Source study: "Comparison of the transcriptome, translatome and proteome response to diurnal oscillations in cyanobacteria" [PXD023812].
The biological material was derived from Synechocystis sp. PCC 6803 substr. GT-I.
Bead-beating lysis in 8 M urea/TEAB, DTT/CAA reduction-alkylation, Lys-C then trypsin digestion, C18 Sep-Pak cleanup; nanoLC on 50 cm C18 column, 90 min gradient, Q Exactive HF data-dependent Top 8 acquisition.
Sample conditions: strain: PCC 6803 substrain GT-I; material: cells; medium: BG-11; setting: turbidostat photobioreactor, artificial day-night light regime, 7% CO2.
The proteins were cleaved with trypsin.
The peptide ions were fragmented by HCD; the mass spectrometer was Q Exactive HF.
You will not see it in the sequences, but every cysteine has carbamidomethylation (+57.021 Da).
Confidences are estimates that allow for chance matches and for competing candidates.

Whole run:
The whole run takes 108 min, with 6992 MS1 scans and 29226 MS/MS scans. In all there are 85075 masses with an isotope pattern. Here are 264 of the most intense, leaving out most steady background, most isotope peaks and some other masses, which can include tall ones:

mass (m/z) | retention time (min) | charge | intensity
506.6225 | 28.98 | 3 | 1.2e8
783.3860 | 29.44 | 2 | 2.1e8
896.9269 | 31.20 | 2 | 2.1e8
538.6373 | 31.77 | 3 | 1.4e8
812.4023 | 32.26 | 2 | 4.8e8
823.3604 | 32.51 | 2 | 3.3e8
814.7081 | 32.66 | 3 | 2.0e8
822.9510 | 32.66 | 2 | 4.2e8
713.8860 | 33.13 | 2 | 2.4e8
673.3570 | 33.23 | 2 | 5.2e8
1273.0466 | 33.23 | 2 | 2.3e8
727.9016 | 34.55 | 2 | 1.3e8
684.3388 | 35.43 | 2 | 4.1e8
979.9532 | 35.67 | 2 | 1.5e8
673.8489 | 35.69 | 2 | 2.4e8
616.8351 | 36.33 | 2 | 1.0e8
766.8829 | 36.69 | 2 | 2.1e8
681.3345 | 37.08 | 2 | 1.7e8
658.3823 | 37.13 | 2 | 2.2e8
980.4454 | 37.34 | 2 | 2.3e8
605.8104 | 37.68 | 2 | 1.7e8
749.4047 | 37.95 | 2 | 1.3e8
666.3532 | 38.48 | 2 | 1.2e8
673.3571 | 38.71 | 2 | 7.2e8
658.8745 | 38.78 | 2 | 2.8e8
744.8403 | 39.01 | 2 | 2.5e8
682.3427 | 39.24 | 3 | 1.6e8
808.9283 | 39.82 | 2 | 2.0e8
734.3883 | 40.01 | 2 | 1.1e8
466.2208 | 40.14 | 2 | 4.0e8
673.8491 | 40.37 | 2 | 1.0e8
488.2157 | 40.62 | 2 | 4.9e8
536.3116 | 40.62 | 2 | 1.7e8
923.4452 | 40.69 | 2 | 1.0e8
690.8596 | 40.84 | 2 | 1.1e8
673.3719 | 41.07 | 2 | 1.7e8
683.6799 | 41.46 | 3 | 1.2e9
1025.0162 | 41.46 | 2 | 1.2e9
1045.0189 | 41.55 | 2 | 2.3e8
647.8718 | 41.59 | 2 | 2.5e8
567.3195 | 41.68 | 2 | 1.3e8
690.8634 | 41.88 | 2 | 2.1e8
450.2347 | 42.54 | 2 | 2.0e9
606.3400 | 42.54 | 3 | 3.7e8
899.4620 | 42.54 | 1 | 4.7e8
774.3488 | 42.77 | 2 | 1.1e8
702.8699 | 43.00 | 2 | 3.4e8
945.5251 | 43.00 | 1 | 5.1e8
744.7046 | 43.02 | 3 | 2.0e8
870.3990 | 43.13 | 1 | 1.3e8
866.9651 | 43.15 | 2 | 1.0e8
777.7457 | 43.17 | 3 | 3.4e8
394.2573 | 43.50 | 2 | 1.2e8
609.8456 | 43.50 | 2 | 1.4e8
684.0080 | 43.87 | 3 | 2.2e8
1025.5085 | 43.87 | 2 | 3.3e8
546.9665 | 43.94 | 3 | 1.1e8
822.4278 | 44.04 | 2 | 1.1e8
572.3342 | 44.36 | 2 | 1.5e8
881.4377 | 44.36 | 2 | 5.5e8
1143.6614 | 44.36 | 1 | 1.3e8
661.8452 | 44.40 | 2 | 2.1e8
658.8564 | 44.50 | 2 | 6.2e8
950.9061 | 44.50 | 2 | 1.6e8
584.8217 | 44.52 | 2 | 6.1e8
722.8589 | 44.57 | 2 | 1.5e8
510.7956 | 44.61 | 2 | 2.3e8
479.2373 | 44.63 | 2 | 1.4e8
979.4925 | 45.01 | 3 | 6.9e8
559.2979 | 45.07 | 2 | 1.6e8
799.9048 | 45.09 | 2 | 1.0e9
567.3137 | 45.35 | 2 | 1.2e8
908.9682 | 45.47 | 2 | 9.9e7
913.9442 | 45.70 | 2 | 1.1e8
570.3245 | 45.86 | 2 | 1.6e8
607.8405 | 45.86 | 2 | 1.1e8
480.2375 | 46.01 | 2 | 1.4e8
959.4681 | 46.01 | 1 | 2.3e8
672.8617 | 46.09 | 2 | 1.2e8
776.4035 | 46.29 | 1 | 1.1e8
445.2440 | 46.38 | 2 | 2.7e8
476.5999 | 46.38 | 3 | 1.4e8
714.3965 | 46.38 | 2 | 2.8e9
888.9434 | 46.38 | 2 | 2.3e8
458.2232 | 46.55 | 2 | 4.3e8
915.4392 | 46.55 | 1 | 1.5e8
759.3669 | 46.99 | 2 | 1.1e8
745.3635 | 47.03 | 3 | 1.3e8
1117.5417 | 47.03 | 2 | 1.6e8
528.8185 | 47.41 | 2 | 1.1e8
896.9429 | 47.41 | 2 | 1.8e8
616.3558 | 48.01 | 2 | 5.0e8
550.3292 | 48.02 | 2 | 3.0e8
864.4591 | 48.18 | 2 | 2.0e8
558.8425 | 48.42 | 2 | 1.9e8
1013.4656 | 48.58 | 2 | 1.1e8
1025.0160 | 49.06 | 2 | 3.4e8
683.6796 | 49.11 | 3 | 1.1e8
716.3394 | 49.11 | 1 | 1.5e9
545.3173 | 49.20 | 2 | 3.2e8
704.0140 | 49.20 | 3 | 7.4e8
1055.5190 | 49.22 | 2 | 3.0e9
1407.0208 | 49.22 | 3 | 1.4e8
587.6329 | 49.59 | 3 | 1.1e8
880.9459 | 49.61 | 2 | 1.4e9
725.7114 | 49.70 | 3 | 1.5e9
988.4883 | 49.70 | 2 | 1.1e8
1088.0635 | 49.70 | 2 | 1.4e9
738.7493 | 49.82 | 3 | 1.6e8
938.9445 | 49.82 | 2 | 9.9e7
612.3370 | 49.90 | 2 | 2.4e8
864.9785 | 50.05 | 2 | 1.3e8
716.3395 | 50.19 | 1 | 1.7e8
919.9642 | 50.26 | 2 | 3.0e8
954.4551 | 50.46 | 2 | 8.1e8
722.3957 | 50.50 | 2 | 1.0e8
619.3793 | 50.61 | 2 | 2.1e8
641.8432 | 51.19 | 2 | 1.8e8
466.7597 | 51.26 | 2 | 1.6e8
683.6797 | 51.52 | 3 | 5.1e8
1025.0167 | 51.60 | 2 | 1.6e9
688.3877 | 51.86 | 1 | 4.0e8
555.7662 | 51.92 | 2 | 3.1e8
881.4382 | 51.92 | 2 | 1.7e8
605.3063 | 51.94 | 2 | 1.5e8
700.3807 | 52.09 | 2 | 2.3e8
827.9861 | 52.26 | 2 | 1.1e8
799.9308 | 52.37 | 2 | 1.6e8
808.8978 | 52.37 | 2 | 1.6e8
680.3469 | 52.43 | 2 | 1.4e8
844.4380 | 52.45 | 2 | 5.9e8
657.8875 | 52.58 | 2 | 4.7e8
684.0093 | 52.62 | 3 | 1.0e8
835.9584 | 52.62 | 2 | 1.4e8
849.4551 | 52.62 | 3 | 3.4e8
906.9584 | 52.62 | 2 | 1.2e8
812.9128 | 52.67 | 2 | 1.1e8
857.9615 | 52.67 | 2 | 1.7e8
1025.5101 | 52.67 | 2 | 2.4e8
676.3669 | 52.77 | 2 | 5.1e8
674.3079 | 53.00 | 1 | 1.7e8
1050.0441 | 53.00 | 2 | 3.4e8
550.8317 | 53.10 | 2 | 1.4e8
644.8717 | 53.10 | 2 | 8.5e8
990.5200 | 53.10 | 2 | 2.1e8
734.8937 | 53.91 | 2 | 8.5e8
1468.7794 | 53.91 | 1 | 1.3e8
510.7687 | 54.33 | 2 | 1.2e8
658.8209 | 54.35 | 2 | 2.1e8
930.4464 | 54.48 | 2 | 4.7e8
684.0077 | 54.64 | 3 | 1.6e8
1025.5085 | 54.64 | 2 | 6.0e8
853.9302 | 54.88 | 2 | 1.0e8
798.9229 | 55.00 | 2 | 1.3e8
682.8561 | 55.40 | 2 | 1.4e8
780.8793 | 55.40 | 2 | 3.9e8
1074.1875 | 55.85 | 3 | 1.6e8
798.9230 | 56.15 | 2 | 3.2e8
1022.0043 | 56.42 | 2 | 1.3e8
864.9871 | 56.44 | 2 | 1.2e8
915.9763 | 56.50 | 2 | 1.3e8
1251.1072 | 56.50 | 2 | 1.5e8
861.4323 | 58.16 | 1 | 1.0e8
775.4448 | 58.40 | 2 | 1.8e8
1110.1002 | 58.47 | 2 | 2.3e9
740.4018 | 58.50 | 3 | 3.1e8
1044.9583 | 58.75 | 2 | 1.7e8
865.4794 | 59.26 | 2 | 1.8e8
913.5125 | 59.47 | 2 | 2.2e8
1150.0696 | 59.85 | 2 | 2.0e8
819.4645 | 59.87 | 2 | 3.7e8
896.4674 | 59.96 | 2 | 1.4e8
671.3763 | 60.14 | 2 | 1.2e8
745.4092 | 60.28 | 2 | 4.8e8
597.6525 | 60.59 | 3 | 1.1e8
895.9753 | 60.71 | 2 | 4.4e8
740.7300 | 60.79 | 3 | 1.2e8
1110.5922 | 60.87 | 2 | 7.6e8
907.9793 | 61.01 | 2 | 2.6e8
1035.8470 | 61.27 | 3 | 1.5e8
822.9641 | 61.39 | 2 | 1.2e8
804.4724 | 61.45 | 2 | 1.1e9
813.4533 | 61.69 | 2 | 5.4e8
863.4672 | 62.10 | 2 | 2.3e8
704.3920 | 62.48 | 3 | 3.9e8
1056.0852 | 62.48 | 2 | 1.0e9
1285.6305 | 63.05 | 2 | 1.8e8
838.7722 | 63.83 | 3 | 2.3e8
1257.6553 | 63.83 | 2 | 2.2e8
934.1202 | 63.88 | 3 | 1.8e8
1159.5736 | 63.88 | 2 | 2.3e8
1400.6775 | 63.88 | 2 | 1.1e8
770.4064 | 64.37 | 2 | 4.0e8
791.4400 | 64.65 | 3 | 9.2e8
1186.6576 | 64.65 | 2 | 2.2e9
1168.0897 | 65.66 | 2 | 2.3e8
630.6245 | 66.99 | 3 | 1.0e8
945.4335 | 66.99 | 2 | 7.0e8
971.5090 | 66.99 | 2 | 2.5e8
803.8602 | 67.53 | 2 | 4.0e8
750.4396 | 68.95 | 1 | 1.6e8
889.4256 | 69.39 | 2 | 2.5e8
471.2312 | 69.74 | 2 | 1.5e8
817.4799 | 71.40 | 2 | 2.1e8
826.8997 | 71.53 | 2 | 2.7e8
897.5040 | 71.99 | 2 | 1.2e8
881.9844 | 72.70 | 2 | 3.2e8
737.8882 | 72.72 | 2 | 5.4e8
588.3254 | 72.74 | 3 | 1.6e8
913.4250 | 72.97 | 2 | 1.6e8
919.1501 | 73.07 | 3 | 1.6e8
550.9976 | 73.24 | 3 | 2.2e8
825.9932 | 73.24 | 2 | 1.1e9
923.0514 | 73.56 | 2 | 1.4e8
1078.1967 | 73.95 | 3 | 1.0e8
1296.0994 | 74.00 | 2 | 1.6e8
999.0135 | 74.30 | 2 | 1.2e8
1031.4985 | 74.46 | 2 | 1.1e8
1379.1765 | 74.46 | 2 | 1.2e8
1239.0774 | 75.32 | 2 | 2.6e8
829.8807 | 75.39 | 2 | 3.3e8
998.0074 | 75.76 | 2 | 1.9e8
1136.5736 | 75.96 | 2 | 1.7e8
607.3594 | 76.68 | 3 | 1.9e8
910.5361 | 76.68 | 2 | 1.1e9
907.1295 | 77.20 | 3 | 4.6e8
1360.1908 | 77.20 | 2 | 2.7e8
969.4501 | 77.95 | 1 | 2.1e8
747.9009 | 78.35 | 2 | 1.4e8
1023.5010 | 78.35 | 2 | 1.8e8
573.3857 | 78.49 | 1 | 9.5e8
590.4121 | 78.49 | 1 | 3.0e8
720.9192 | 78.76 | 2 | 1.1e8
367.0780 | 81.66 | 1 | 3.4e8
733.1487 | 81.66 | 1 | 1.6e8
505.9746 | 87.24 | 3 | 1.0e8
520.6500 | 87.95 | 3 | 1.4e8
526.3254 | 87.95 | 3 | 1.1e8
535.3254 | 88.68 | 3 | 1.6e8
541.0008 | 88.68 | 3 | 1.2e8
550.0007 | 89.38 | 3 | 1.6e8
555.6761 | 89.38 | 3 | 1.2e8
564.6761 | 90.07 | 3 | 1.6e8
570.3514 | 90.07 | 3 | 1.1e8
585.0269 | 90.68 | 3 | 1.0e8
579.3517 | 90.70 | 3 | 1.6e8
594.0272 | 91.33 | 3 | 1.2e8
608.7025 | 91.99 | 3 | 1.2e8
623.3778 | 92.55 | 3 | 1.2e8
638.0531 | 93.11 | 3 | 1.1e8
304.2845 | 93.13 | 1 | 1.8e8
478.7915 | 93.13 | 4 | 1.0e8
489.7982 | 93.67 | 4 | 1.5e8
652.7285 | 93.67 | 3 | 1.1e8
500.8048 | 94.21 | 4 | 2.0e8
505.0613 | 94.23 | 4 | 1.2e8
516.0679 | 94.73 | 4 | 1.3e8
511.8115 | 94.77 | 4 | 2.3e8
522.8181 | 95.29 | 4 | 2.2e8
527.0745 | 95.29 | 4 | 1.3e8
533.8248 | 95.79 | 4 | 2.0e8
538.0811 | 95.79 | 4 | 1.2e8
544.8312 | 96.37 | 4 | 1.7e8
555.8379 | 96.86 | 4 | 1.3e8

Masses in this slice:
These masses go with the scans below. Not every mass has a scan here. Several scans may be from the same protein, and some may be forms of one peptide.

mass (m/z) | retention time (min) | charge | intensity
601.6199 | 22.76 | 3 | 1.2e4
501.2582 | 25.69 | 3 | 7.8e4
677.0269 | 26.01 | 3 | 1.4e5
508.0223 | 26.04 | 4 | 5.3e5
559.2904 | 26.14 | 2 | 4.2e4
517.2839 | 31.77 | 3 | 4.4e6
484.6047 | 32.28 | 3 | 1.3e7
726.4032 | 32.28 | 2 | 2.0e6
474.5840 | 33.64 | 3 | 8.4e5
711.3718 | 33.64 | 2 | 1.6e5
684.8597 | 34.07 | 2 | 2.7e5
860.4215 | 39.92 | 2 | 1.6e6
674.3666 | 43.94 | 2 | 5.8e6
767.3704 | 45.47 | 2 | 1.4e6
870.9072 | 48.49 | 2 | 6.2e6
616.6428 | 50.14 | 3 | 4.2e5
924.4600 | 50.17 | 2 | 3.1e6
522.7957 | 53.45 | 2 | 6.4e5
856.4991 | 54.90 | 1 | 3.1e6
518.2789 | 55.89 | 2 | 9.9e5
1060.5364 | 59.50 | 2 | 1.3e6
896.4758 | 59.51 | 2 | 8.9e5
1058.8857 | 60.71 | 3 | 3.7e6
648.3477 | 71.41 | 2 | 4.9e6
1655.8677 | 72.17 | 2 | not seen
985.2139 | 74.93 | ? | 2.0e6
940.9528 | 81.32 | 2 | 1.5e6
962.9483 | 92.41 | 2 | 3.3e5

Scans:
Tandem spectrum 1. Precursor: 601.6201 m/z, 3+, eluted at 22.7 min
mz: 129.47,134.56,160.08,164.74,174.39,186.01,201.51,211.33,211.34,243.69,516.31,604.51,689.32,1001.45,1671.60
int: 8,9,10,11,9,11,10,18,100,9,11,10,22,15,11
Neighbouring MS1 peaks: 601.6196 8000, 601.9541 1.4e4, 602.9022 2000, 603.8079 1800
Potential peptides:
#1 RMQEAAAQDLGAEQER (prob. 60%)
Source protein: ATP synthase subunit b (atpF, P27181), if the peptide is right
Peak identities: 689.32 is y6, 1001.45 is b9

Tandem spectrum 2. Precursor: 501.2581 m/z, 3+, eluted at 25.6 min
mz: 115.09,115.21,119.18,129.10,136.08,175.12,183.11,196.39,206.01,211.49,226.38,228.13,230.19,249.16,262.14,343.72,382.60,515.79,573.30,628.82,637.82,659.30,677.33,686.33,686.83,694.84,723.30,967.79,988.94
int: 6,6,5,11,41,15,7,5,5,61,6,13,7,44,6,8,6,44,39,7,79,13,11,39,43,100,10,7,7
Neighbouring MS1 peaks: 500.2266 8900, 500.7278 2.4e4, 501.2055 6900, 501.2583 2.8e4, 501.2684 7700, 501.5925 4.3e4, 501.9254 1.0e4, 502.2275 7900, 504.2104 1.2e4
Potential peptides:
#1 LNEDTQDRLIER (prob. 99%)
Source protein: ATP synthase subunit b (atpF, P27181)
Peak identities: 175.12 is y1, 343.72 is y5^2+, 515.79 is y8^2+, 573.30 is y9^2+, 637.82 is y10^2+, 694.84 is y11^2+, 228.13 is b2, 628.82 is y10-H2O^2+, 686.33 is y11-NH3^2+, 686.83 is y11-NH3^2+ isotope

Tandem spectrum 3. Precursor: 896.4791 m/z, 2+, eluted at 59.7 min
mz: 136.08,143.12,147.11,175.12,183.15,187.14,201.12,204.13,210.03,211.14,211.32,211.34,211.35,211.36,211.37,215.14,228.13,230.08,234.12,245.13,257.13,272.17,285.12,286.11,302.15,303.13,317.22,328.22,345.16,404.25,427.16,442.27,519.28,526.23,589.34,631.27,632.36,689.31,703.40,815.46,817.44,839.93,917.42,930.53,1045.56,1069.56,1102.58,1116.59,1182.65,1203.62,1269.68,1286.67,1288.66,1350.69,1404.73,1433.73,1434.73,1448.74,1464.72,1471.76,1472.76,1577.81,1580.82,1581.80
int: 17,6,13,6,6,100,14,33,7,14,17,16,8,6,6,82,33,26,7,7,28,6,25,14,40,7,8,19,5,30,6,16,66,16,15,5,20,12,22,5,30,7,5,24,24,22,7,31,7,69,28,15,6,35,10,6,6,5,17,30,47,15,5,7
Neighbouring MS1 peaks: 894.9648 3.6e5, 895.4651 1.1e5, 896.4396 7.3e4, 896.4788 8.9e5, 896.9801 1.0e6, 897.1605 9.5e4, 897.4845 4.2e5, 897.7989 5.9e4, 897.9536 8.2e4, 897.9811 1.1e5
Potential peptides:
#1 TILNFSADLNALN(deam)SIGK (prob. 99%)
Source protein: Slr1861 protein (slr1861, P73611)
Peak identities: 147.11 is y1, 204.13 is y2, 317.22 is y3, 404.25 is y4, 519.28 is y5, 632.36 is y6, 703.40 is y7, 817.44 is y8, 930.53 is y9, 1045.56 is y10, 1116.59 is y11, 1203.62 is y12, 1350.69 is y13, 1464.72 is y14, 1577.81 is y15, 215.14 is b2, 328.22 is b3, 442.27 is b4, 589.34 is b5, 187.14 is a2, 201.12 is internal SI, 228.13 is internal LN

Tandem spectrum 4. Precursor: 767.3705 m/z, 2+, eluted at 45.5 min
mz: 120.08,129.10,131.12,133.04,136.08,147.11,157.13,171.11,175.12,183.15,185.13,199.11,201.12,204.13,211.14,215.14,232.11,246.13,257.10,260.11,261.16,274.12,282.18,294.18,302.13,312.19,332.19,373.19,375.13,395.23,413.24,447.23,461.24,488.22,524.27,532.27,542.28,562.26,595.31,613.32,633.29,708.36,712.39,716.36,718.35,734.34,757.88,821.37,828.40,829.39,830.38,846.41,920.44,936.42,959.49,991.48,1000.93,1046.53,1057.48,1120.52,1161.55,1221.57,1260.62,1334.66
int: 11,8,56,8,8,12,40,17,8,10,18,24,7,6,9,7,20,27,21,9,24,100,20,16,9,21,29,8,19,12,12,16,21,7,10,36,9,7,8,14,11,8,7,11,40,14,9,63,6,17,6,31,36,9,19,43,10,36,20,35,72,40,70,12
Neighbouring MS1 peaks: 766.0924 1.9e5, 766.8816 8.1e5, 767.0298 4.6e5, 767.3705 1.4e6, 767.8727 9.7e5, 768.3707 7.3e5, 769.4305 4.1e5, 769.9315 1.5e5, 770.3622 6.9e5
Potential peptides:
#1 LCVDSLQWAEAGGK (prob. 99%)
Source protein: Sll0096 protein (sll0096, Q55883)
Peak identities: 147.11 is y1, 204.13 is y2, 261.16 is y3, 332.19 is y4, 461.24 is y5, 532.27 is y6, 718.35 is y7, 846.41 is y8, 959.49 is y9, 1046.53 is y10, 1161.55 is y11, 1260.62 is y12, 274.12 is b2, 373.19 is b3, 488.22 is b4, 129.10 is y1-H2O, 828.40 is y8-H2O, 829.39 is y8-NH3, 246.13 is a2, 201.12 is internal SL, 232.11 is internal CV-CO, 260.11 is internal CV, 302.13 is internal VDS, 375.13 is internal CVD, 133.04 is imm C(cam)

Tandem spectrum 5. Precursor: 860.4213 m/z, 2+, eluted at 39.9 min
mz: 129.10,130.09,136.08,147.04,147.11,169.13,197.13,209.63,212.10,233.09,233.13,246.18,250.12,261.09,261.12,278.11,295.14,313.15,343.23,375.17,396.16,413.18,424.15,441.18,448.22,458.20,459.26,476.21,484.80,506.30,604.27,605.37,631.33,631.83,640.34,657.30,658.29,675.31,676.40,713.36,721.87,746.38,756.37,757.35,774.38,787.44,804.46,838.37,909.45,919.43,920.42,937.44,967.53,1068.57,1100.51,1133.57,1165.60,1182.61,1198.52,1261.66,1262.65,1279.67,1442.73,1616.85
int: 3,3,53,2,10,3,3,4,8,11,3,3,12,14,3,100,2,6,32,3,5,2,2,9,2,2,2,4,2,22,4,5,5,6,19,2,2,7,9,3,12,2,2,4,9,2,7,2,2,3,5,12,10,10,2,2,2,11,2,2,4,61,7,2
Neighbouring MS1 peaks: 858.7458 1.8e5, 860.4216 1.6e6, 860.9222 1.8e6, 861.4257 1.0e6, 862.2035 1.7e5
Potential peptides:
#1 YNYPNTYQAVYPVK (prob. 99%)
Source protein: Biosynthetic arginine decarboxylase 2 (speA2, P72587)
Peak identities: 147.11 is y1, 246.18 is y2, 343.23 is y3, 506.30 is y4, 605.37 is y5, 676.40 is y6, 804.46 is y7, 967.53 is y8, 1068.57 is y9, 1182.61 is y10, 1279.67 is y11, 640.34 is y11^2+, 1442.73 is y12, 721.87 is y12^2+, 278.11 is b2, 441.18 is b3, 129.10 is y1-H2O, 130.09 is y1-NH3, 787.44 is y7-NH3, 1261.66 is y11-H2O, 1262.65 is y11-NH3, 631.33 is y11-H2O^2+, 631.83 is y11-NH3^2+, 713.36 is y12-NH3^2+, 261.09 is b2-NH3, 424.15 is b3-NH3, 250.12 is a2, 413.18 is a3, 169.13 is internal PV-CO, 197.13 is internal PV, 212.10 is internal PN, 233.13 is internal YP-CO, 261.12 is internal YP, 295.14 is internal PNT-H2O, 313.15 is internal PNT, 375.17 is internal NYP, 459.26 is internal VYPV, 476.21 is internal YPNT, 604.27 is internal PNTYQ, 675.31 is internal PNTYQA, 136.08 is imm Y

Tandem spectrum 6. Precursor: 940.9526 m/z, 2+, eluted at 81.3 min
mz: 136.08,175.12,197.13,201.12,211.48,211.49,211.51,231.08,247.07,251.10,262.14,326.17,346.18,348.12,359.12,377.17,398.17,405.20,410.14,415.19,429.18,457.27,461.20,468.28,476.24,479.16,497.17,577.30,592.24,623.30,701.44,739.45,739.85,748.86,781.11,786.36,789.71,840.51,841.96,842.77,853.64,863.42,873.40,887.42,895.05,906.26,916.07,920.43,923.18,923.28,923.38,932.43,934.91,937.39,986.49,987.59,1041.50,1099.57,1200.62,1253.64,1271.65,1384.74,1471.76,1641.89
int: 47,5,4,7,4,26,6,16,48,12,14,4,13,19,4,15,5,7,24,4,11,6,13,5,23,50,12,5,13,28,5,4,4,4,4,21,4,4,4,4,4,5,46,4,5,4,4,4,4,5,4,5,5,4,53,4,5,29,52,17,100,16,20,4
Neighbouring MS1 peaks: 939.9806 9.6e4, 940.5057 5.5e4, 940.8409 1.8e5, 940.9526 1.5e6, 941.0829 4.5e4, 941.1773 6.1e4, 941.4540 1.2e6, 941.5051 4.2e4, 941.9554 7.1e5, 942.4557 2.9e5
Potential peptides:
#1 MDYSIATLLSYFVDDK (prob. 99%)
Source protein: Acetazolamide conferring resistance protein zam (zam, Q46363)
Peak identities: 262.14 is y2, 377.17 is y3, 476.24 is y4, 623.30 is y5, 786.36 is y6, 873.40 is y7, 986.49 is y8, 1099.57 is y9, 1200.62 is y10, 1271.65 is y11, 1384.74 is y12, 1471.76 is y13, 247.07 is b2, 410.14 is b3, 497.17 is b4, 1253.64 is y11-H2O, 479.16 is b4-H2O, 592.24 is b5-H2O, 932.43 is p-NH3^2+, 201.12 is internal SI, 251.10 is internal YS, 398.17 is internal SYF, 136.08 is imm Y

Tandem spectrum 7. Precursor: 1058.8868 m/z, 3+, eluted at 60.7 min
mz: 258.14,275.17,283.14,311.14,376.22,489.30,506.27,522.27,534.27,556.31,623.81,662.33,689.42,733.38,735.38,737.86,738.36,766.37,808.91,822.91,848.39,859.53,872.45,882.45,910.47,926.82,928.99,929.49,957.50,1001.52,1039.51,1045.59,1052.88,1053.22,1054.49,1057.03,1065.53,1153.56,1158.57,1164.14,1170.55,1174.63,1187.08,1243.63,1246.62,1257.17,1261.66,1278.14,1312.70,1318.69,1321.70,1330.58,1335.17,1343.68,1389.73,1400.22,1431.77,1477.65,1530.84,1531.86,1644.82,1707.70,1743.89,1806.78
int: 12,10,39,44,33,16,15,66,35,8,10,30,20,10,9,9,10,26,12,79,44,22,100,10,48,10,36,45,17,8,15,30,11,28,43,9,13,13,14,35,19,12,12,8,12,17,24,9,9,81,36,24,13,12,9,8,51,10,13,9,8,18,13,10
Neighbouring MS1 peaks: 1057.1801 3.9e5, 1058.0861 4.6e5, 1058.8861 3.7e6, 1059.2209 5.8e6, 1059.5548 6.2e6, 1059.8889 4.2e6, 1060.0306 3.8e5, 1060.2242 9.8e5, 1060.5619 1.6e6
Potential peptides:
#1 (pyro)-QTALHQADLREPMGLVIGSEGEGLSLLTQK (prob. 99%)
Source protein: Uncharacterized tRNA/rRNA methyltransferase slr0955 (slr0955, P74328)
Peak identities: 275.17 is y2, 376.22 is y3, 489.30 is y4, 689.42 is y6, 859.53 is y8, 1045.59 is y10, 1174.63 is y11, 1261.66 is y12, 1318.69 is y13, 1431.77 is y14, 1530.84 is y15, 1164.14 is y22^2+, 1257.17 is y24^2+, 1389.73 is y26^2+, 534.27 is b5, 662.33 is b6, 848.39 is b8, 1246.62 is b11, 623.81 is b11^2+, 1343.68 is b12, 737.86 is b13^2+, 766.37 is b14^2+, 1644.82 is b15, 822.91 is b15^2+, 1743.89 is b16, 872.45 is b16^2+, 928.99 is b17^2+, 957.50 is b18^2+, 1065.53 is b20^2+, 1158.57 is b22^2+, 1187.08 is b23^2+, 1243.63 is b24^2+, 1400.22 is b27^2+, 258.14 is y2-NH3, 1312.70 is y25-NH3^2+, 1057.03 is b20-NH3^2+, 1278.14 is b25-H2O^2+, 1335.17 is b26-NH3^2+, 506.27 is a5, 1052.88 is p-H2O^3+, 1053.22 is p-NH3^3+, 738.36 is b13^2+ isotope, 929.49 is b17^2+ isotope

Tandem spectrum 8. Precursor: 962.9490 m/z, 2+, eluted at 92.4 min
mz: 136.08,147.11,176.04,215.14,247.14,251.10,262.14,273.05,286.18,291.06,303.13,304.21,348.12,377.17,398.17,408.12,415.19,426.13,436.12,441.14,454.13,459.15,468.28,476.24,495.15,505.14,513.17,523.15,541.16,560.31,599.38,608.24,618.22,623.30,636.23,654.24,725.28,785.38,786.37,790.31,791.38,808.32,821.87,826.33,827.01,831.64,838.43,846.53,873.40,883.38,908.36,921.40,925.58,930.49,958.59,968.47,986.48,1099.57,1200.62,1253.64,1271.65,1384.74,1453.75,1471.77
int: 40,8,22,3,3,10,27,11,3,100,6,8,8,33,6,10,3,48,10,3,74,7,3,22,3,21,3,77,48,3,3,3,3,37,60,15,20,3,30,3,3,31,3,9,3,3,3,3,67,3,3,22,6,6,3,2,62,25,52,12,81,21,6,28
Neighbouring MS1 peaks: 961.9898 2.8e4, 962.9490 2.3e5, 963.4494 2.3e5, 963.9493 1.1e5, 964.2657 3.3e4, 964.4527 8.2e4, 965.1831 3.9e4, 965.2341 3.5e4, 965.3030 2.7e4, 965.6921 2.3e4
Against scan 6, the neutral mass is about 43.99 Da heavier. The peaks in common include that scan's y6, y7, y8, y9, y10, y11, y12 and y13. Shifted by that mass: scan 6's b2 to 291.06, b3 to 454.13, b4 to 541.16.
Potential peptides:
#1 (fo)-M(ox)DYSIATLLSYFVDDK (prob. 90%)
Source protein: Acetazolamide conferring resistance protein zam (zam, Q46363)
Peak identities: 147.11 is y1, 262.14 is y2, 377.17 is y3, 476.24 is y4, 623.30 is y5, 786.37 is y6, 873.40 is y7, 986.48 is y8, 1099.57 is y9, 1200.62 is y10, 1271.65 is y11, 1384.74 is y12, 1471.77 is y13, 176.04 is b1, 291.06 is b2, 454.13 is b3, 541.16 is b4, 654.24 is b5, 725.28 is b6, 826.33 is b7, 968.47 is y8-H2O, 1253.64 is y11-H2O, 1453.75 is y13-H2O, 273.05 is b2-H2O, 436.12 is b3-H2O, 523.15 is b4-H2O, 636.23 is b5-H2O, 808.32 is b7-H2O, 921.40 is b8-H2O, 426.13 is a3, 513.17 is a4, 215.14 is internal TL, 247.14 is internal FV, 251.10 is internal YS, 286.18 is internal IAT, 398.17 is internal SYF, 136.08 is imm Y

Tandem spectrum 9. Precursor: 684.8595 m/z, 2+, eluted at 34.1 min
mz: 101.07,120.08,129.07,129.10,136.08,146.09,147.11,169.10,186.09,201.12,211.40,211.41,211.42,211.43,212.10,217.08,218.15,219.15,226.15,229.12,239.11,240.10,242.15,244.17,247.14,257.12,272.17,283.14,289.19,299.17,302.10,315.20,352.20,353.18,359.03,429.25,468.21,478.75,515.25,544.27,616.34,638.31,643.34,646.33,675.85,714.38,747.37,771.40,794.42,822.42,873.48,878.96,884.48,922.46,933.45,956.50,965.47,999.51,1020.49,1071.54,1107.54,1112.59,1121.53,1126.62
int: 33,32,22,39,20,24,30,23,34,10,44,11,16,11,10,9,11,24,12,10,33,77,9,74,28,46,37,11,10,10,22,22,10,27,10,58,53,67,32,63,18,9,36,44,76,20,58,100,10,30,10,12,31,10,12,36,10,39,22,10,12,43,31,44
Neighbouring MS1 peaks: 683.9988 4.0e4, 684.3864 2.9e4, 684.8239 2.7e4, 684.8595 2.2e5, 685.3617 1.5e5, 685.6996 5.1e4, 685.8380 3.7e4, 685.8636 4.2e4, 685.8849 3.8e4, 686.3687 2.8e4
Potential peptides:
#1 QQIDLGAVN(deam)NAPK (prob. 98%)
Source protein: Acetazolamide conferring resistance protein zam (zam, Q46363)
Peak identities: 147.11 is y1, 244.17 is y2, 315.20 is y3, 429.25 is y4, 544.27 is y5, 643.34 is y6, 714.38 is y7, 771.40 is y8, 884.48 is y9, 999.51 is y10, 1112.59 is y11, 257.12 is b2, 129.10 is y1-H2O, 226.15 is y2-H2O, 239.11 is b2-H2O, 240.10 is b2-NH3, 352.20 is b3-H2O, 353.18 is b3-NH3, 468.21 is b4-NH3, 638.31 is b6-NH3, 922.46 is b9-H2O, 1107.54 is b11-H2O, 101.07 is a1, 675.85 is p-H2O^2+, 129.07 is internal GA, 169.10 is internal AP, 186.09 is internal NA, 201.12 is internal ID-CO, 229.12 is internal ID, 242.15 is internal QI

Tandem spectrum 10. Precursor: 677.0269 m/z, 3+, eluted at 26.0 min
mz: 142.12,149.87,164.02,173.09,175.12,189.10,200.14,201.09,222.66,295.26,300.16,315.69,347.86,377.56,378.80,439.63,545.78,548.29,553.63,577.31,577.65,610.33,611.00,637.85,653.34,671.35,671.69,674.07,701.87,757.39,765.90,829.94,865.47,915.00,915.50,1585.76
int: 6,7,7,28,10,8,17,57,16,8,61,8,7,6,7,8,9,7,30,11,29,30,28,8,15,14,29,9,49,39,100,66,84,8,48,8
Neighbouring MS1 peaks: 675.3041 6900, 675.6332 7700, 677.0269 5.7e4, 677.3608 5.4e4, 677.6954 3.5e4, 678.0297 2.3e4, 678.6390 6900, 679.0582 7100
Potential peptides:
#1 AEVAKQEIATQTEADLRR (prob. 90%)
Source protein: ATP synthase subunit b (atpF, P27181)
Peak identities: 175.12 is y1, 222.66 is y3^2+, 315.69 is y5^2+, 701.87 is y12^2+, 765.90 is y13^2+, 829.94 is y14^2+, 865.47 is y15^2+, 577.31 is y15^3+, 915.00 is y16^2+, 610.33 is y16^3+, 653.34 is y17^3+, 201.09 is b2, 300.16 is b3, 1585.76 is b15, 757.39 is y13-NH3^2+, 173.09 is a2, 671.35 is p-NH3^3+, 200.14 is internal AK, 671.69 is p-NH3^3+ isotope

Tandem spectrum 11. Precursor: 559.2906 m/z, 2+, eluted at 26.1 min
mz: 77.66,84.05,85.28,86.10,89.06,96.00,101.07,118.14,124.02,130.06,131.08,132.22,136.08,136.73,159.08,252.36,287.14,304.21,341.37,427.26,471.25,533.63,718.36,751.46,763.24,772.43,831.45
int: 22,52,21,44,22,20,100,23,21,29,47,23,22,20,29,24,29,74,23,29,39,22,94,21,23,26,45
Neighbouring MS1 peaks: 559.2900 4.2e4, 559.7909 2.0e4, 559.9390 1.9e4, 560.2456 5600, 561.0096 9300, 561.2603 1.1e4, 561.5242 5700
Potential peptides:
#1 SAQILAEEEK (prob. 90%)
Source protein: ATP synthase subunit b (atpF, P27181)
Peak identities: 718.36 is y6, 831.45 is y7, 159.08 is b2, 287.14 is b3, 471.25 is y8-H2O^2+, 131.08 is a2, 84.05 is imm E-H2O, 86.10 is imm L/I, 101.07 is imm Q

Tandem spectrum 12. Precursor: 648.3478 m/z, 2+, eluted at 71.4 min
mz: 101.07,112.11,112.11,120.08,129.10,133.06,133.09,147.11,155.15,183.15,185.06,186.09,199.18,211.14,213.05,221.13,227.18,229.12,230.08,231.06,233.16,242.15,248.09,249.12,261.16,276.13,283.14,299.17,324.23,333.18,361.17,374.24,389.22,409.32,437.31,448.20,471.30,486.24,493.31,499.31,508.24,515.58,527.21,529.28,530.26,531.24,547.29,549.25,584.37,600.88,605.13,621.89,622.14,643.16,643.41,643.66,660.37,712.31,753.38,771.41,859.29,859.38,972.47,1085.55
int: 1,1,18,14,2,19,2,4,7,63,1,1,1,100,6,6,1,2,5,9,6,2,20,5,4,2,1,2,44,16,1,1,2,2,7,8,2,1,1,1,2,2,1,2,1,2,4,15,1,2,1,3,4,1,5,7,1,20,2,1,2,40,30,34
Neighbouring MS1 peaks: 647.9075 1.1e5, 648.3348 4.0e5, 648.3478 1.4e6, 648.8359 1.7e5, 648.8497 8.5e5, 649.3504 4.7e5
Potential peptides:
#1 (+26)-IALLFYTDGEK (prob. 85%)
Source protein: Large ribosomal subunit protein uL2 (rplB, P73317)
Peak identities: 147.11 is y1, 333.18 is y3, 448.20 is y4, 549.25 is y5, 712.31 is y6, 859.38 is y7, 972.47 is y8, 1085.55 is y9, 211.14 is b2, 324.23 is b3, 437.31 is b4, 129.10 is y1-H2O, 531.24 is y5-H2O, 112.11 is a1, 183.15 is a2, 409.32 is a4, 199.18 is internal LL-CO, 227.18 is internal LL, 233.16 is internal LF-CO, 261.16 is internal LF, 374.24 is internal LLF, 527.21 is internal FYTD, 120.08 is imm F

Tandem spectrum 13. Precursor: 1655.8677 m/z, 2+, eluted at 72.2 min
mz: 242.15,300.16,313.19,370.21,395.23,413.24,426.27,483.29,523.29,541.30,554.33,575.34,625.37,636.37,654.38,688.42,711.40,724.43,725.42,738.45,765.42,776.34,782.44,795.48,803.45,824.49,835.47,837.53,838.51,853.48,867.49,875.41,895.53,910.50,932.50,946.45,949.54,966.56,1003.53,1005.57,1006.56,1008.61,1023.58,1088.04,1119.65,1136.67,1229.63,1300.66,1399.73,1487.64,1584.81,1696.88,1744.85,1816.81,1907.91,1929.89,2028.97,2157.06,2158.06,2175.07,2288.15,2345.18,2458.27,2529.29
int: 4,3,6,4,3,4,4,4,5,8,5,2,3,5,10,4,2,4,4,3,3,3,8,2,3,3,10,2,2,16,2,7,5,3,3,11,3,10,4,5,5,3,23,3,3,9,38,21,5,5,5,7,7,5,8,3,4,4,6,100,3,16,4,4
Potential peptides:
#1 EVALQLQALGIPGLYCGQVAPEGE(me)DLTDIVK (prob. 45%)
#2 EVALQLQALGIPGLYCGQVAPE(me)GEDLTDIVK (prob. 20%)
Positional isomers that this scan does not fully resolve.
Source protein: Acetazolamide conferring resistance protein zam (zam, Q46363), if the peptide is right
Peak identities under the best match: 575.34 is y5, 688.42 is y6, 803.45 is y7, 1003.53 is y9, 1229.63 is y11, 1300.66 is y12, 1399.73 is y13, 1584.81 is y15, 1744.85 is y16, 1907.91 is y17, 2175.07 is y20, 1088.04 is y20^2+, 2288.15 is y21, 2345.18 is y22, 2458.27 is y23, 2529.29 is y24, 300.16 is b3, 413.24 is b4, 541.30 is b5, 654.38 is b6, 782.44 is b7, 853.48 is b8, 966.56 is b9, 1023.58 is b10, 1136.67 is b11, 2157.06 is y20-H2O, 395.23 is b4-H2O, 523.29 is b5-H2O, 636.37 is b6-H2O, 765.42 is b7-NH3, 835.47 is b8-H2O, 949.54 is b9-NH3, 1005.57 is b10-H2O, 1006.56 is b10-NH3, 1119.65 is b11-NH3, 242.15 is internal LQ, 313.19 is internal ALQ, 370.21 is internal QLQ, 426.27 is internal ALQL, 483.29 is internal LQLQ, 2158.06 is y20-H2O isotope

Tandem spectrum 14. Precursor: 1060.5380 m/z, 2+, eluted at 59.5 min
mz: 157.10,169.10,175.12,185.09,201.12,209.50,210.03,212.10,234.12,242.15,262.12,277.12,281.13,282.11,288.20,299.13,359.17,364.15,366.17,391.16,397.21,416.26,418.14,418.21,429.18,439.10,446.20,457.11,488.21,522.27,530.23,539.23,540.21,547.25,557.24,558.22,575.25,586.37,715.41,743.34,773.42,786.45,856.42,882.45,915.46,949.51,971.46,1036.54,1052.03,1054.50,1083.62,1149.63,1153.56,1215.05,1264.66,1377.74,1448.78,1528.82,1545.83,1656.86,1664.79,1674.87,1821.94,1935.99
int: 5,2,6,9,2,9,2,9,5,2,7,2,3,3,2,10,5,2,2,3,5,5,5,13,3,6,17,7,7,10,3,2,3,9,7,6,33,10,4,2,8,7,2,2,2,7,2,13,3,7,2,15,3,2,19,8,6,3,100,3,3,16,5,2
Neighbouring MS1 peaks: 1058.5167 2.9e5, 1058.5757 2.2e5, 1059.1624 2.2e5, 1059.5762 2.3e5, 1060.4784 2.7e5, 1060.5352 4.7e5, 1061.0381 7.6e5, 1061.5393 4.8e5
Potential peptides:
#1 SPNFEPALDLSYAEGIQLR (prob. 99%)
Source protein: Sll0096 protein (sll0096, Q55883)
Peak identities: 175.12 is y1, 288.20 is y2, 416.26 is y3, 586.37 is y5, 715.41 is y6, 786.45 is y7, 949.51 is y8, 1036.54 is y9, 1149.63 is y10, 1264.66 is y11, 1377.74 is y12, 1448.78 is y13, 1545.83 is y14, 773.42 is y14^2+, 1674.87 is y15, 1821.94 is y16, 1935.99 is y17, 185.09 is b2, 299.13 is b3, 446.20 is b4, 575.25 is b5, 743.34 is b7, 856.42 is b8, 971.46 is b9, 1528.82 is y14-NH3, 1656.86 is y15-H2O, 281.13 is b3-H2O, 282.11 is b3-NH3, 429.18 is b4-NH3, 557.24 is b5-H2O, 558.22 is b5-NH3, 1153.56 is b11-H2O, 157.10 is a2, 418.21 is a4, 547.25 is a5, 1052.03 is p-NH3^2+, 169.10 is internal PA, 201.12 is internal LS, 212.10 is internal PN, 234.12 is internal NF-CO, 242.15 is internal IQ, 262.12 is internal NF, 277.12 is internal FE, 359.17 is internal PNF, 364.15 is internal YAE, 391.16 is internal NFE, 397.21 is internal PALD, 488.21 is internal PNFE

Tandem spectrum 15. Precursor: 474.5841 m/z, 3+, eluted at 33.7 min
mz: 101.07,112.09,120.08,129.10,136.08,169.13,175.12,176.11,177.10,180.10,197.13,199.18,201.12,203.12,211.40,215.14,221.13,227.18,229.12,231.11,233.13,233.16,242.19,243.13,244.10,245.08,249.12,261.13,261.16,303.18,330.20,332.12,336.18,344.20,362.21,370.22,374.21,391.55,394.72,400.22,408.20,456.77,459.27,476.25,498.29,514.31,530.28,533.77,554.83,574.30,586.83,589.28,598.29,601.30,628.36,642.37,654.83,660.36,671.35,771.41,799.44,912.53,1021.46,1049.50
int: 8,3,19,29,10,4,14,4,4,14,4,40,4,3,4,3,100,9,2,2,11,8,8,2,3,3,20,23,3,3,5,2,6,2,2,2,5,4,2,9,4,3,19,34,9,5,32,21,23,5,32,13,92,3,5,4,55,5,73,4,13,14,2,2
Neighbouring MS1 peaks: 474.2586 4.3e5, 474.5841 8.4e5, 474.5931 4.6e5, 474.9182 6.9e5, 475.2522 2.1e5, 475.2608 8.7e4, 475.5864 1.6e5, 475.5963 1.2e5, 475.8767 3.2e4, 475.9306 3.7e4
Potential peptides:
#1 LLEDYEQSLRR (prob. 99%)
Source protein: Biosynthetic arginine decarboxylase 2 (speA2, P72587)
Peak identities: 175.12 is y1, 330.20 is y5^2+, 394.72 is y6^2+, 476.25 is y7^2+, 533.77 is y8^2+, 598.29 is y9^2+, 654.83 is y10^2+, 227.18 is b2, 514.31 is y4-NH3, 642.37 is y5-NH3, 771.41 is y6-NH3, 1049.50 is y8-NH3, 589.28 is y9-H2O^2+, 199.18 is a2, 101.07 is imm Q, 112.09 is imm R-NH3, 136.08 is imm Y

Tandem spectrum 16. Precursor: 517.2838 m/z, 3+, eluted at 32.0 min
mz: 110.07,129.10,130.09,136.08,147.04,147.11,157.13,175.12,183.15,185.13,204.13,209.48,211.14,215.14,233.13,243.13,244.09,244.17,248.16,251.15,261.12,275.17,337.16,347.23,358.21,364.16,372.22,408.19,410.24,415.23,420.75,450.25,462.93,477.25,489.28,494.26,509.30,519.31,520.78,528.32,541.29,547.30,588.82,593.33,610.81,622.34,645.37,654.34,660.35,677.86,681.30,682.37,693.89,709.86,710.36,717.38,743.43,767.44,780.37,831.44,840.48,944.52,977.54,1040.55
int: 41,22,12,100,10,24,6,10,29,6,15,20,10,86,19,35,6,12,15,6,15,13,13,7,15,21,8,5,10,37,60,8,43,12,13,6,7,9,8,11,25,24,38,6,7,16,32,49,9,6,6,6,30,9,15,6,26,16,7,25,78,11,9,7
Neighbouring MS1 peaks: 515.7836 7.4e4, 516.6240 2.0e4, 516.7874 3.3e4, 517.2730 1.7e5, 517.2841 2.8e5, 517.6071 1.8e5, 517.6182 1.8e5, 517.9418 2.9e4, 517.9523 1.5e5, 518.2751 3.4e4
Potential peptides:
#1 YPIAQHPPLGEVTK (prob. 99%)
Source protein: Acetazolamide conferring resistance protein zam (zam, Q46363)
Peak identities: 147.11 is y1, 248.16 is y2, 347.23 is y3, 743.43 is y7, 372.22 is y7^2+, 840.48 is y8, 420.75 is y8^2+, 977.54 is y9, 489.28 is y9^2+, 588.82 is y11^2+, 645.37 is y12^2+, 693.89 is y13^2+, 462.93 is y13^3+, 261.12 is b2, 710.36 is b6, 129.10 is y1-H2O, 130.09 is y1-NH3, 233.13 is a2, 682.37 is a6, 157.13 is internal IA-CO, 183.15 is internal PI-CO, 185.13 is internal IA, 211.14 is internal PI, 337.16 is internal AQH, 410.24 is internal PIAQ, 450.25 is internal IAQH, 494.26 is internal PPLGE, 547.30 is internal PIAQH, 593.33 is internal PPLGEV, 110.07 is imm H, 136.08 is imm Y
Probably co-isolated: IEPEHIGM(ox)VIGPGGK [z=3] - 204.13 is y2, 243.13 is b2, 358.21 is y4, 415.23 is y5, 528.32 is y6, 831.44 is y9, 944.52 is y10

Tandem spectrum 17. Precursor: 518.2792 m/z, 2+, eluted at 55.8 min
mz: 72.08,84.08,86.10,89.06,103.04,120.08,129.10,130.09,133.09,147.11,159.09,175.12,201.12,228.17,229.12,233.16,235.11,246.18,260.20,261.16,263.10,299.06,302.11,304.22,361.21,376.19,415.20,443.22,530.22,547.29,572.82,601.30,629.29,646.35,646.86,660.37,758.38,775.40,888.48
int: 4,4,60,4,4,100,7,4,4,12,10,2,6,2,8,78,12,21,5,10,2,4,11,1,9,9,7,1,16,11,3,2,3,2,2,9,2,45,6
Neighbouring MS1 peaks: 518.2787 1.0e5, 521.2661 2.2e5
Potential peptides:
#1 FIDLWDVK (prob. 99%)
Source protein: Biosynthetic arginine decarboxylase 2 (speA2, P72587)
Peak identities: 147.11 is y1, 246.18 is y2, 361.21 is y3, 547.29 is y4, 660.37 is y5, 775.40 is y6, 888.48 is y7, 261.16 is b2, 376.19 is b3, 129.10 is y1-H2O, 130.09 is y1-NH3, 228.17 is y2-H2O, 758.38 is y6-NH3, 233.16 is a2, 201.12 is internal ID-CO, 229.12 is internal ID, 302.11 is internal WD, 415.20 is internal DLW, 530.22 is internal DLWD, 72.08 is imm V, 84.08 is imm K-NH3, 86.10 is imm L/I, 120.08 is imm F, 159.09 is imm W

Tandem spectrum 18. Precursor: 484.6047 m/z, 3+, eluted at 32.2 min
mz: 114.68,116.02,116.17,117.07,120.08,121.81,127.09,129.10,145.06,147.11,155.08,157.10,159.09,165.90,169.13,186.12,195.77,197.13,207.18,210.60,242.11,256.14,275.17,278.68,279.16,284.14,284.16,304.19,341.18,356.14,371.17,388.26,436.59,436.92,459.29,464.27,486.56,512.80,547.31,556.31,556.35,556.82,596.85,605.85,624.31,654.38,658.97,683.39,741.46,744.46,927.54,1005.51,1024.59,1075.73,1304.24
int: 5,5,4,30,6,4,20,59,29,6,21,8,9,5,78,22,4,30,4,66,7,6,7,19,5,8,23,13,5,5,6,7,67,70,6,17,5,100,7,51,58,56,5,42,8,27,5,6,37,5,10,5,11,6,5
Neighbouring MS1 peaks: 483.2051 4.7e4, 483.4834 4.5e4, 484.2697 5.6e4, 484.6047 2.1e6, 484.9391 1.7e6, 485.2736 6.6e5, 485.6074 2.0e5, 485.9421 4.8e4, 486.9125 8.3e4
Potential peptides:
#1 SGPVSPWGKPALGAK (prob. 99%)
Source protein: Large ribosomal subunit protein uL2 (rplB, P73317)
Peak identities: 147.11 is y1, 275.17 is y3, 388.26 is y4, 459.29 is y5, 556.35 is y6, 278.68 is y6^2+, 741.46 is y8, 927.54 is y9, 464.27 is y9^2+, 1024.59 is y10, 512.80 is y10^2+, 556.31 is y11^2+, 605.85 is y12^2+, 654.38 is y13^2+, 436.59 is y13^3+, 145.06 is b2, 242.11 is b3, 341.18 is b4, 129.10 is y1-H2O, 547.31 is y11-H2O^2+, 596.85 is y12-H2O^2+, 117.07 is a2, 127.09 is internal GP-CO, 155.08 is internal GP, 169.13 is internal PV-CO, 186.12 is internal GK, 197.13 is internal PV, 256.14 is internal PW-CO, 284.14 is internal PW, 284.16 is internal PVS, 371.17 is internal SPW, 624.31 is internal PVSPWG, 159.09 is imm W, 436.92 is y13^3+ isotope, 556.82 is y11^2+ isotope

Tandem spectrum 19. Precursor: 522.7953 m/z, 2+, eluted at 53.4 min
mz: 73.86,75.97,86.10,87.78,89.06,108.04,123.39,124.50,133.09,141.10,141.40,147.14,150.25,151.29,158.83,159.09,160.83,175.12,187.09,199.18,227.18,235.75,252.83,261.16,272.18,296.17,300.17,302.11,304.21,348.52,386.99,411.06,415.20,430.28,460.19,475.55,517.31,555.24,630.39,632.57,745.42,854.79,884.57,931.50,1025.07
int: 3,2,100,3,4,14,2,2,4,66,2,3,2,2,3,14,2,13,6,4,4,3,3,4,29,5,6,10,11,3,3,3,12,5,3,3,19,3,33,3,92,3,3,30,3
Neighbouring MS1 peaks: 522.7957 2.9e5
Potential peptides:
#1 IWDLSALAR (prob. 99%)
Source protein: Uncharacterized WD repeat-containing protein sll1491 (sll1491, P74598)
Peak identities: 175.12 is y1, 430.28 is y4, 517.31 is y5, 630.39 is y6, 745.42 is y7, 931.50 is y8, 300.17 is b2, 415.20 is b3, 272.18 is a2, 302.11 is internal WD, 86.10 is imm L/I, 159.09 is imm W

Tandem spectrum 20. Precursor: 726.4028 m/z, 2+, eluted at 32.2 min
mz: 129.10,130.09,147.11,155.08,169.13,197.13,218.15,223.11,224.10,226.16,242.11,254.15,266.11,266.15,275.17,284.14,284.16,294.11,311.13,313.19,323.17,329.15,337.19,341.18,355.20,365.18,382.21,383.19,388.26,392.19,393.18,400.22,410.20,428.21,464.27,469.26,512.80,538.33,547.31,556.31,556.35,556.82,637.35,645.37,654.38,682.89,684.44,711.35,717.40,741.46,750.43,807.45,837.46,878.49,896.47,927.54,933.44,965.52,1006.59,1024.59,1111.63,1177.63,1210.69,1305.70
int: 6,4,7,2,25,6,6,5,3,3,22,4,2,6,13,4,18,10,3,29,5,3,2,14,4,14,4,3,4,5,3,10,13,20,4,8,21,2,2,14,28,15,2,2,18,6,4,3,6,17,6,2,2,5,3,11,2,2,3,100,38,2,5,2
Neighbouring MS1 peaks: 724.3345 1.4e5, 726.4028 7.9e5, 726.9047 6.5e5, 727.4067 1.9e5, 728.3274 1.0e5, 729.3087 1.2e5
Same neutral mass as scan 18, at another charge and at about the same time. The peaks in common include that scan's y6, y8, y9, y9^2+, y10, y10^2+, y11^2+ and y13^2+.
Potential peptides:
#1 SGPVSPWGKPALGAK (prob. 99%)
Source protein: Large ribosomal subunit protein uL2 (rplB, P73317)
Peak identities: 147.11 is y1, 218.15 is y2, 275.17 is y3, 388.26 is y4, 556.35 is y6, 684.44 is y7, 741.46 is y8, 927.54 is y9, 464.27 is y9^2+, 1024.59 is y10, 512.80 is y10^2+, 1111.63 is y11, 556.31 is y11^2+, 1210.69 is y12, 654.38 is y13^2+, 682.89 is y14^2+, 242.11 is b3, 341.18 is b4, 428.21 is b5, 711.35 is b7, 896.47 is b9, 1177.63 is b12, 1305.70 is b14, 129.10 is y1-H2O, 130.09 is y1-NH3, 547.31 is y11-H2O^2+, 645.37 is y13-H2O^2+, 224.10 is b3-H2O, 323.17 is b4-H2O, 410.20 is b5-H2O, 313.19 is a4, 400.22 is a5, 717.40 is p-H2O^2+, 155.08 is internal GP, 169.13 is internal PV-CO, 197.13 is internal PV, 226.16 is internal KP, 254.15 is internal GPV, 266.15 is internal PVS-H2O, 284.14 is internal PW, 284.16 is internal PVS, 469.26 is internal PWGK, 637.35 is internal PWGKPA, 556.82 is y11^2+ isotope

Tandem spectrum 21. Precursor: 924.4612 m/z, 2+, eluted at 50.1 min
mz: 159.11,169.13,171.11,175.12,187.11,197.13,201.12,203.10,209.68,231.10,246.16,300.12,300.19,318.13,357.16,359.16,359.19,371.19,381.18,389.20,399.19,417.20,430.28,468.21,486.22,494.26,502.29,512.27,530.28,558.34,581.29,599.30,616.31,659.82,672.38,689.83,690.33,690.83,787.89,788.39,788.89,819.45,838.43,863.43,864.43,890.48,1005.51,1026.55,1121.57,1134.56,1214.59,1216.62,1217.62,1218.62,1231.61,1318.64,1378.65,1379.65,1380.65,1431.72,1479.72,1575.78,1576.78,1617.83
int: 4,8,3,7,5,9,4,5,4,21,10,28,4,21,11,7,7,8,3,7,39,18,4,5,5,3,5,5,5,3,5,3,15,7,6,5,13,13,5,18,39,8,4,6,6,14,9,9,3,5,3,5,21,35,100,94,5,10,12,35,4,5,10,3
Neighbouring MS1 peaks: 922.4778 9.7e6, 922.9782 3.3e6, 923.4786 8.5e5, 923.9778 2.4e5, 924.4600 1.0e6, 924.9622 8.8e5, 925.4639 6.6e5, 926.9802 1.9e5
Potential peptides:
#1 TESVISPEDAFNQAIAR (prob. 99%)
Source protein: Sll1979 protein (sll1979, P73921)
Peak identities: 175.12 is y1, 246.16 is y2, 430.28 is y4, 558.34 is y5, 672.38 is y6, 819.45 is y7, 890.48 is y8, 1005.51 is y9, 1134.56 is y10, 1231.61 is y11, 616.31 is y11^2+, 1318.64 is y12, 659.82 is y12^2+, 1431.72 is y13, 1617.83 is y15, 231.10 is b2, 318.13 is b3, 417.20 is b4, 530.28 is b5, 1214.59 is y11-NH3, 300.12 is b3-H2O, 399.19 is b4-H2O, 512.27 is b5-H2O, 599.30 is b6-H2O, 203.10 is a2, 389.20 is a4, 502.29 is a5, 159.11 is internal SV-CO, 187.11 is internal SV, 201.12 is internal IS, 300.19 is internal SVI

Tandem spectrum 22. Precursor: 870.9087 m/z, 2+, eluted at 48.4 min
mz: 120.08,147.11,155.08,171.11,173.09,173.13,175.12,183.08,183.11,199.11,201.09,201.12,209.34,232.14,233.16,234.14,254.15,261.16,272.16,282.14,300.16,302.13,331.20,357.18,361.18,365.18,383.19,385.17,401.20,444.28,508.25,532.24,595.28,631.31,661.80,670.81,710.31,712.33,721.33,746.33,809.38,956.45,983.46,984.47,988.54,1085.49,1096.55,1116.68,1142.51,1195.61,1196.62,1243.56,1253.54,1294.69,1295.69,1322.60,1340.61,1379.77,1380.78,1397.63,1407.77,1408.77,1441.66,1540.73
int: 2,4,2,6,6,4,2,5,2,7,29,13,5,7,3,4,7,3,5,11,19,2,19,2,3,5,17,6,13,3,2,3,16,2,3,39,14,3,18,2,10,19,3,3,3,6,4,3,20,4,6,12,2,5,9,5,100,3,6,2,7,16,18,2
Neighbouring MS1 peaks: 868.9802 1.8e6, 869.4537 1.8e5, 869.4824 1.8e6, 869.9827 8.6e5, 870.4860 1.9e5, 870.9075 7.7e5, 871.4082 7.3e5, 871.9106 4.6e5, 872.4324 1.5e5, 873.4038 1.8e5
Potential peptides:
#1 EAVTPTGEFVDSFEGR (prob. 99%)
Source protein: Renin-binding protein (slr1975, P74124)
Peak identities: 175.12 is y1, 232.14 is y2, 361.18 is y3, 508.25 is y4, 595.28 is y5, 710.31 is y6, 809.38 is y7, 956.45 is y8, 1085.49 is y9, 1142.51 is y10, 1243.56 is y11, 1340.61 is y12, 670.81 is y12^2+, 1441.66 is y13, 721.33 is y13^2+, 1540.73 is y14, 201.09 is b2, 300.16 is b3, 401.20 is b4, 1322.60 is y12-H2O, 661.80 is y12-H2O^2+, 712.33 is y13-H2O^2+, 183.08 is b2-H2O, 282.14 is b3-H2O, 383.19 is b4-H2O, 173.09 is a2, 272.16 is a3, 171.11 is internal AV, 173.13 is internal VT-CO, 183.11 is internal VT-H2O, 199.11 is internal TP, 201.12 is internal VT, 302.13 is internal VDS, 357.18 is internal TPTG, 385.17 is internal PTGE, 532.24 is internal PTGEF, 631.31 is internal PTGEFV, 120.08 is imm F

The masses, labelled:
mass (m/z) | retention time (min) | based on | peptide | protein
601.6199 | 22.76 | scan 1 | RMQEAAAQDLGAEQER (uncertain) | atpF, if the peptide is right
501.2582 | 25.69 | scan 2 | LNEDTQDRLIER | atpF
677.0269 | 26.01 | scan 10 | AEVAKQEIATQTEADLRR | atpF
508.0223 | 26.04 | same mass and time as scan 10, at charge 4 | AEVAKQEIATQTEADLRR | atpF
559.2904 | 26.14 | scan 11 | SAQILAEEEK | atpF
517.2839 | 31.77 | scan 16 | YPIAQHPPLGEVTK | zam
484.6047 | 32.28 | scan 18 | SGPVSPWGKPALGAK | rplB
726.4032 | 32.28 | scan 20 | SGPVSPWGKPALGAK | rplB
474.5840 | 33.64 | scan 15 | LLEDYEQSLRR | speA2
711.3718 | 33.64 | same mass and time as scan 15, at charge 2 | LLEDYEQSLRR | speA2
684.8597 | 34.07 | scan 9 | QQIDLGAVN(deam)NAPK | zam
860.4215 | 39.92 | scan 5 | YNYPNTYQAVYPVK | speA2
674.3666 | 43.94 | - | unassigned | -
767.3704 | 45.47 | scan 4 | LCVDSLQWAEAGGK | Sll0096 protein (Q55883)
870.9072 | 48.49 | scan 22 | EAVTPTGEFVDSFEGR | Renin-binding protein (P74124)
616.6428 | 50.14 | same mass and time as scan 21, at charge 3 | TESVISPEDAFNQAIAR | Sll1979 protein (P73921)
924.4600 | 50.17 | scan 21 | TESVISPEDAFNQAIAR | Sll1979 protein (P73921)
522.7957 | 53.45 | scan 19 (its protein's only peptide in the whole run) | IWDLSALAR | sll1491 (rests on one peptide)
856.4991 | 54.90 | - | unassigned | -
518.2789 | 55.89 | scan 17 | FIDLWDVK | speA2
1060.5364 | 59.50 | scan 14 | SPNFEPALDLSYAEGIQLR | Sll0096 protein (Q55883)
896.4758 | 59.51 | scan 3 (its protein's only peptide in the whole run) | TILNFSADLNALN(deam)SIGK | Slr1861 protein (P73611) (rests on one peptide)
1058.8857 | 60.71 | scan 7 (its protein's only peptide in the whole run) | (pyro)-QTALHQADLREPMGLVIGSEGEGLSLLTQK | slr0955 (rests on one peptide)
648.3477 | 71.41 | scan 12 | (+26)-IALLFYTDGEK | rplB
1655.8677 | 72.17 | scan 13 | EVALQLQALGIPGLYCGQVAPEGE(me)DLTDIVK (only a guess) | zam, if the peptide is right
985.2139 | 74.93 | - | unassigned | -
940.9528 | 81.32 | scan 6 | MDYSIATLLSYFVDDK | zam
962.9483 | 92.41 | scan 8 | (fo)-M(ox)DYSIATLLSYFVDDK | zam

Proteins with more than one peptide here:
- Scans 2, 10 and 11: 3 peptides of ATP synthase subunit b (atpF, P27181). These scans cover residues 74-83, 103-120 and 160-171 of its 179 residues. Scan 1 may belong here too.
- Scans 4 and 14: 2 peptides of Sll0096 protein (sll0096, Q55883). These scans cover residues 193-211 and 407-420 of its 448 residues.
- Scans 5, 15 and 17: 3 peptides of Biosynthetic arginine decarboxylase 2 (speA2, P72587). These scans cover residues 106-119, 536-543 and 644-654 of its 659 residues.
- Scans 6, 8, 9 and 16: 3 peptides of Acetazolamide conferring resistance protein zam (zam, Q46363). These scans cover residues 1-16, 184-197 and 729-741 of its 782 residues. Scan 13 may belong here too.
- Scans 12, 18 and 20: 2 peptides of Large ribosomal subunit protein uL2 (rplB, P73317). These scans cover residues 91-101 and 244-258 of its 276 residues.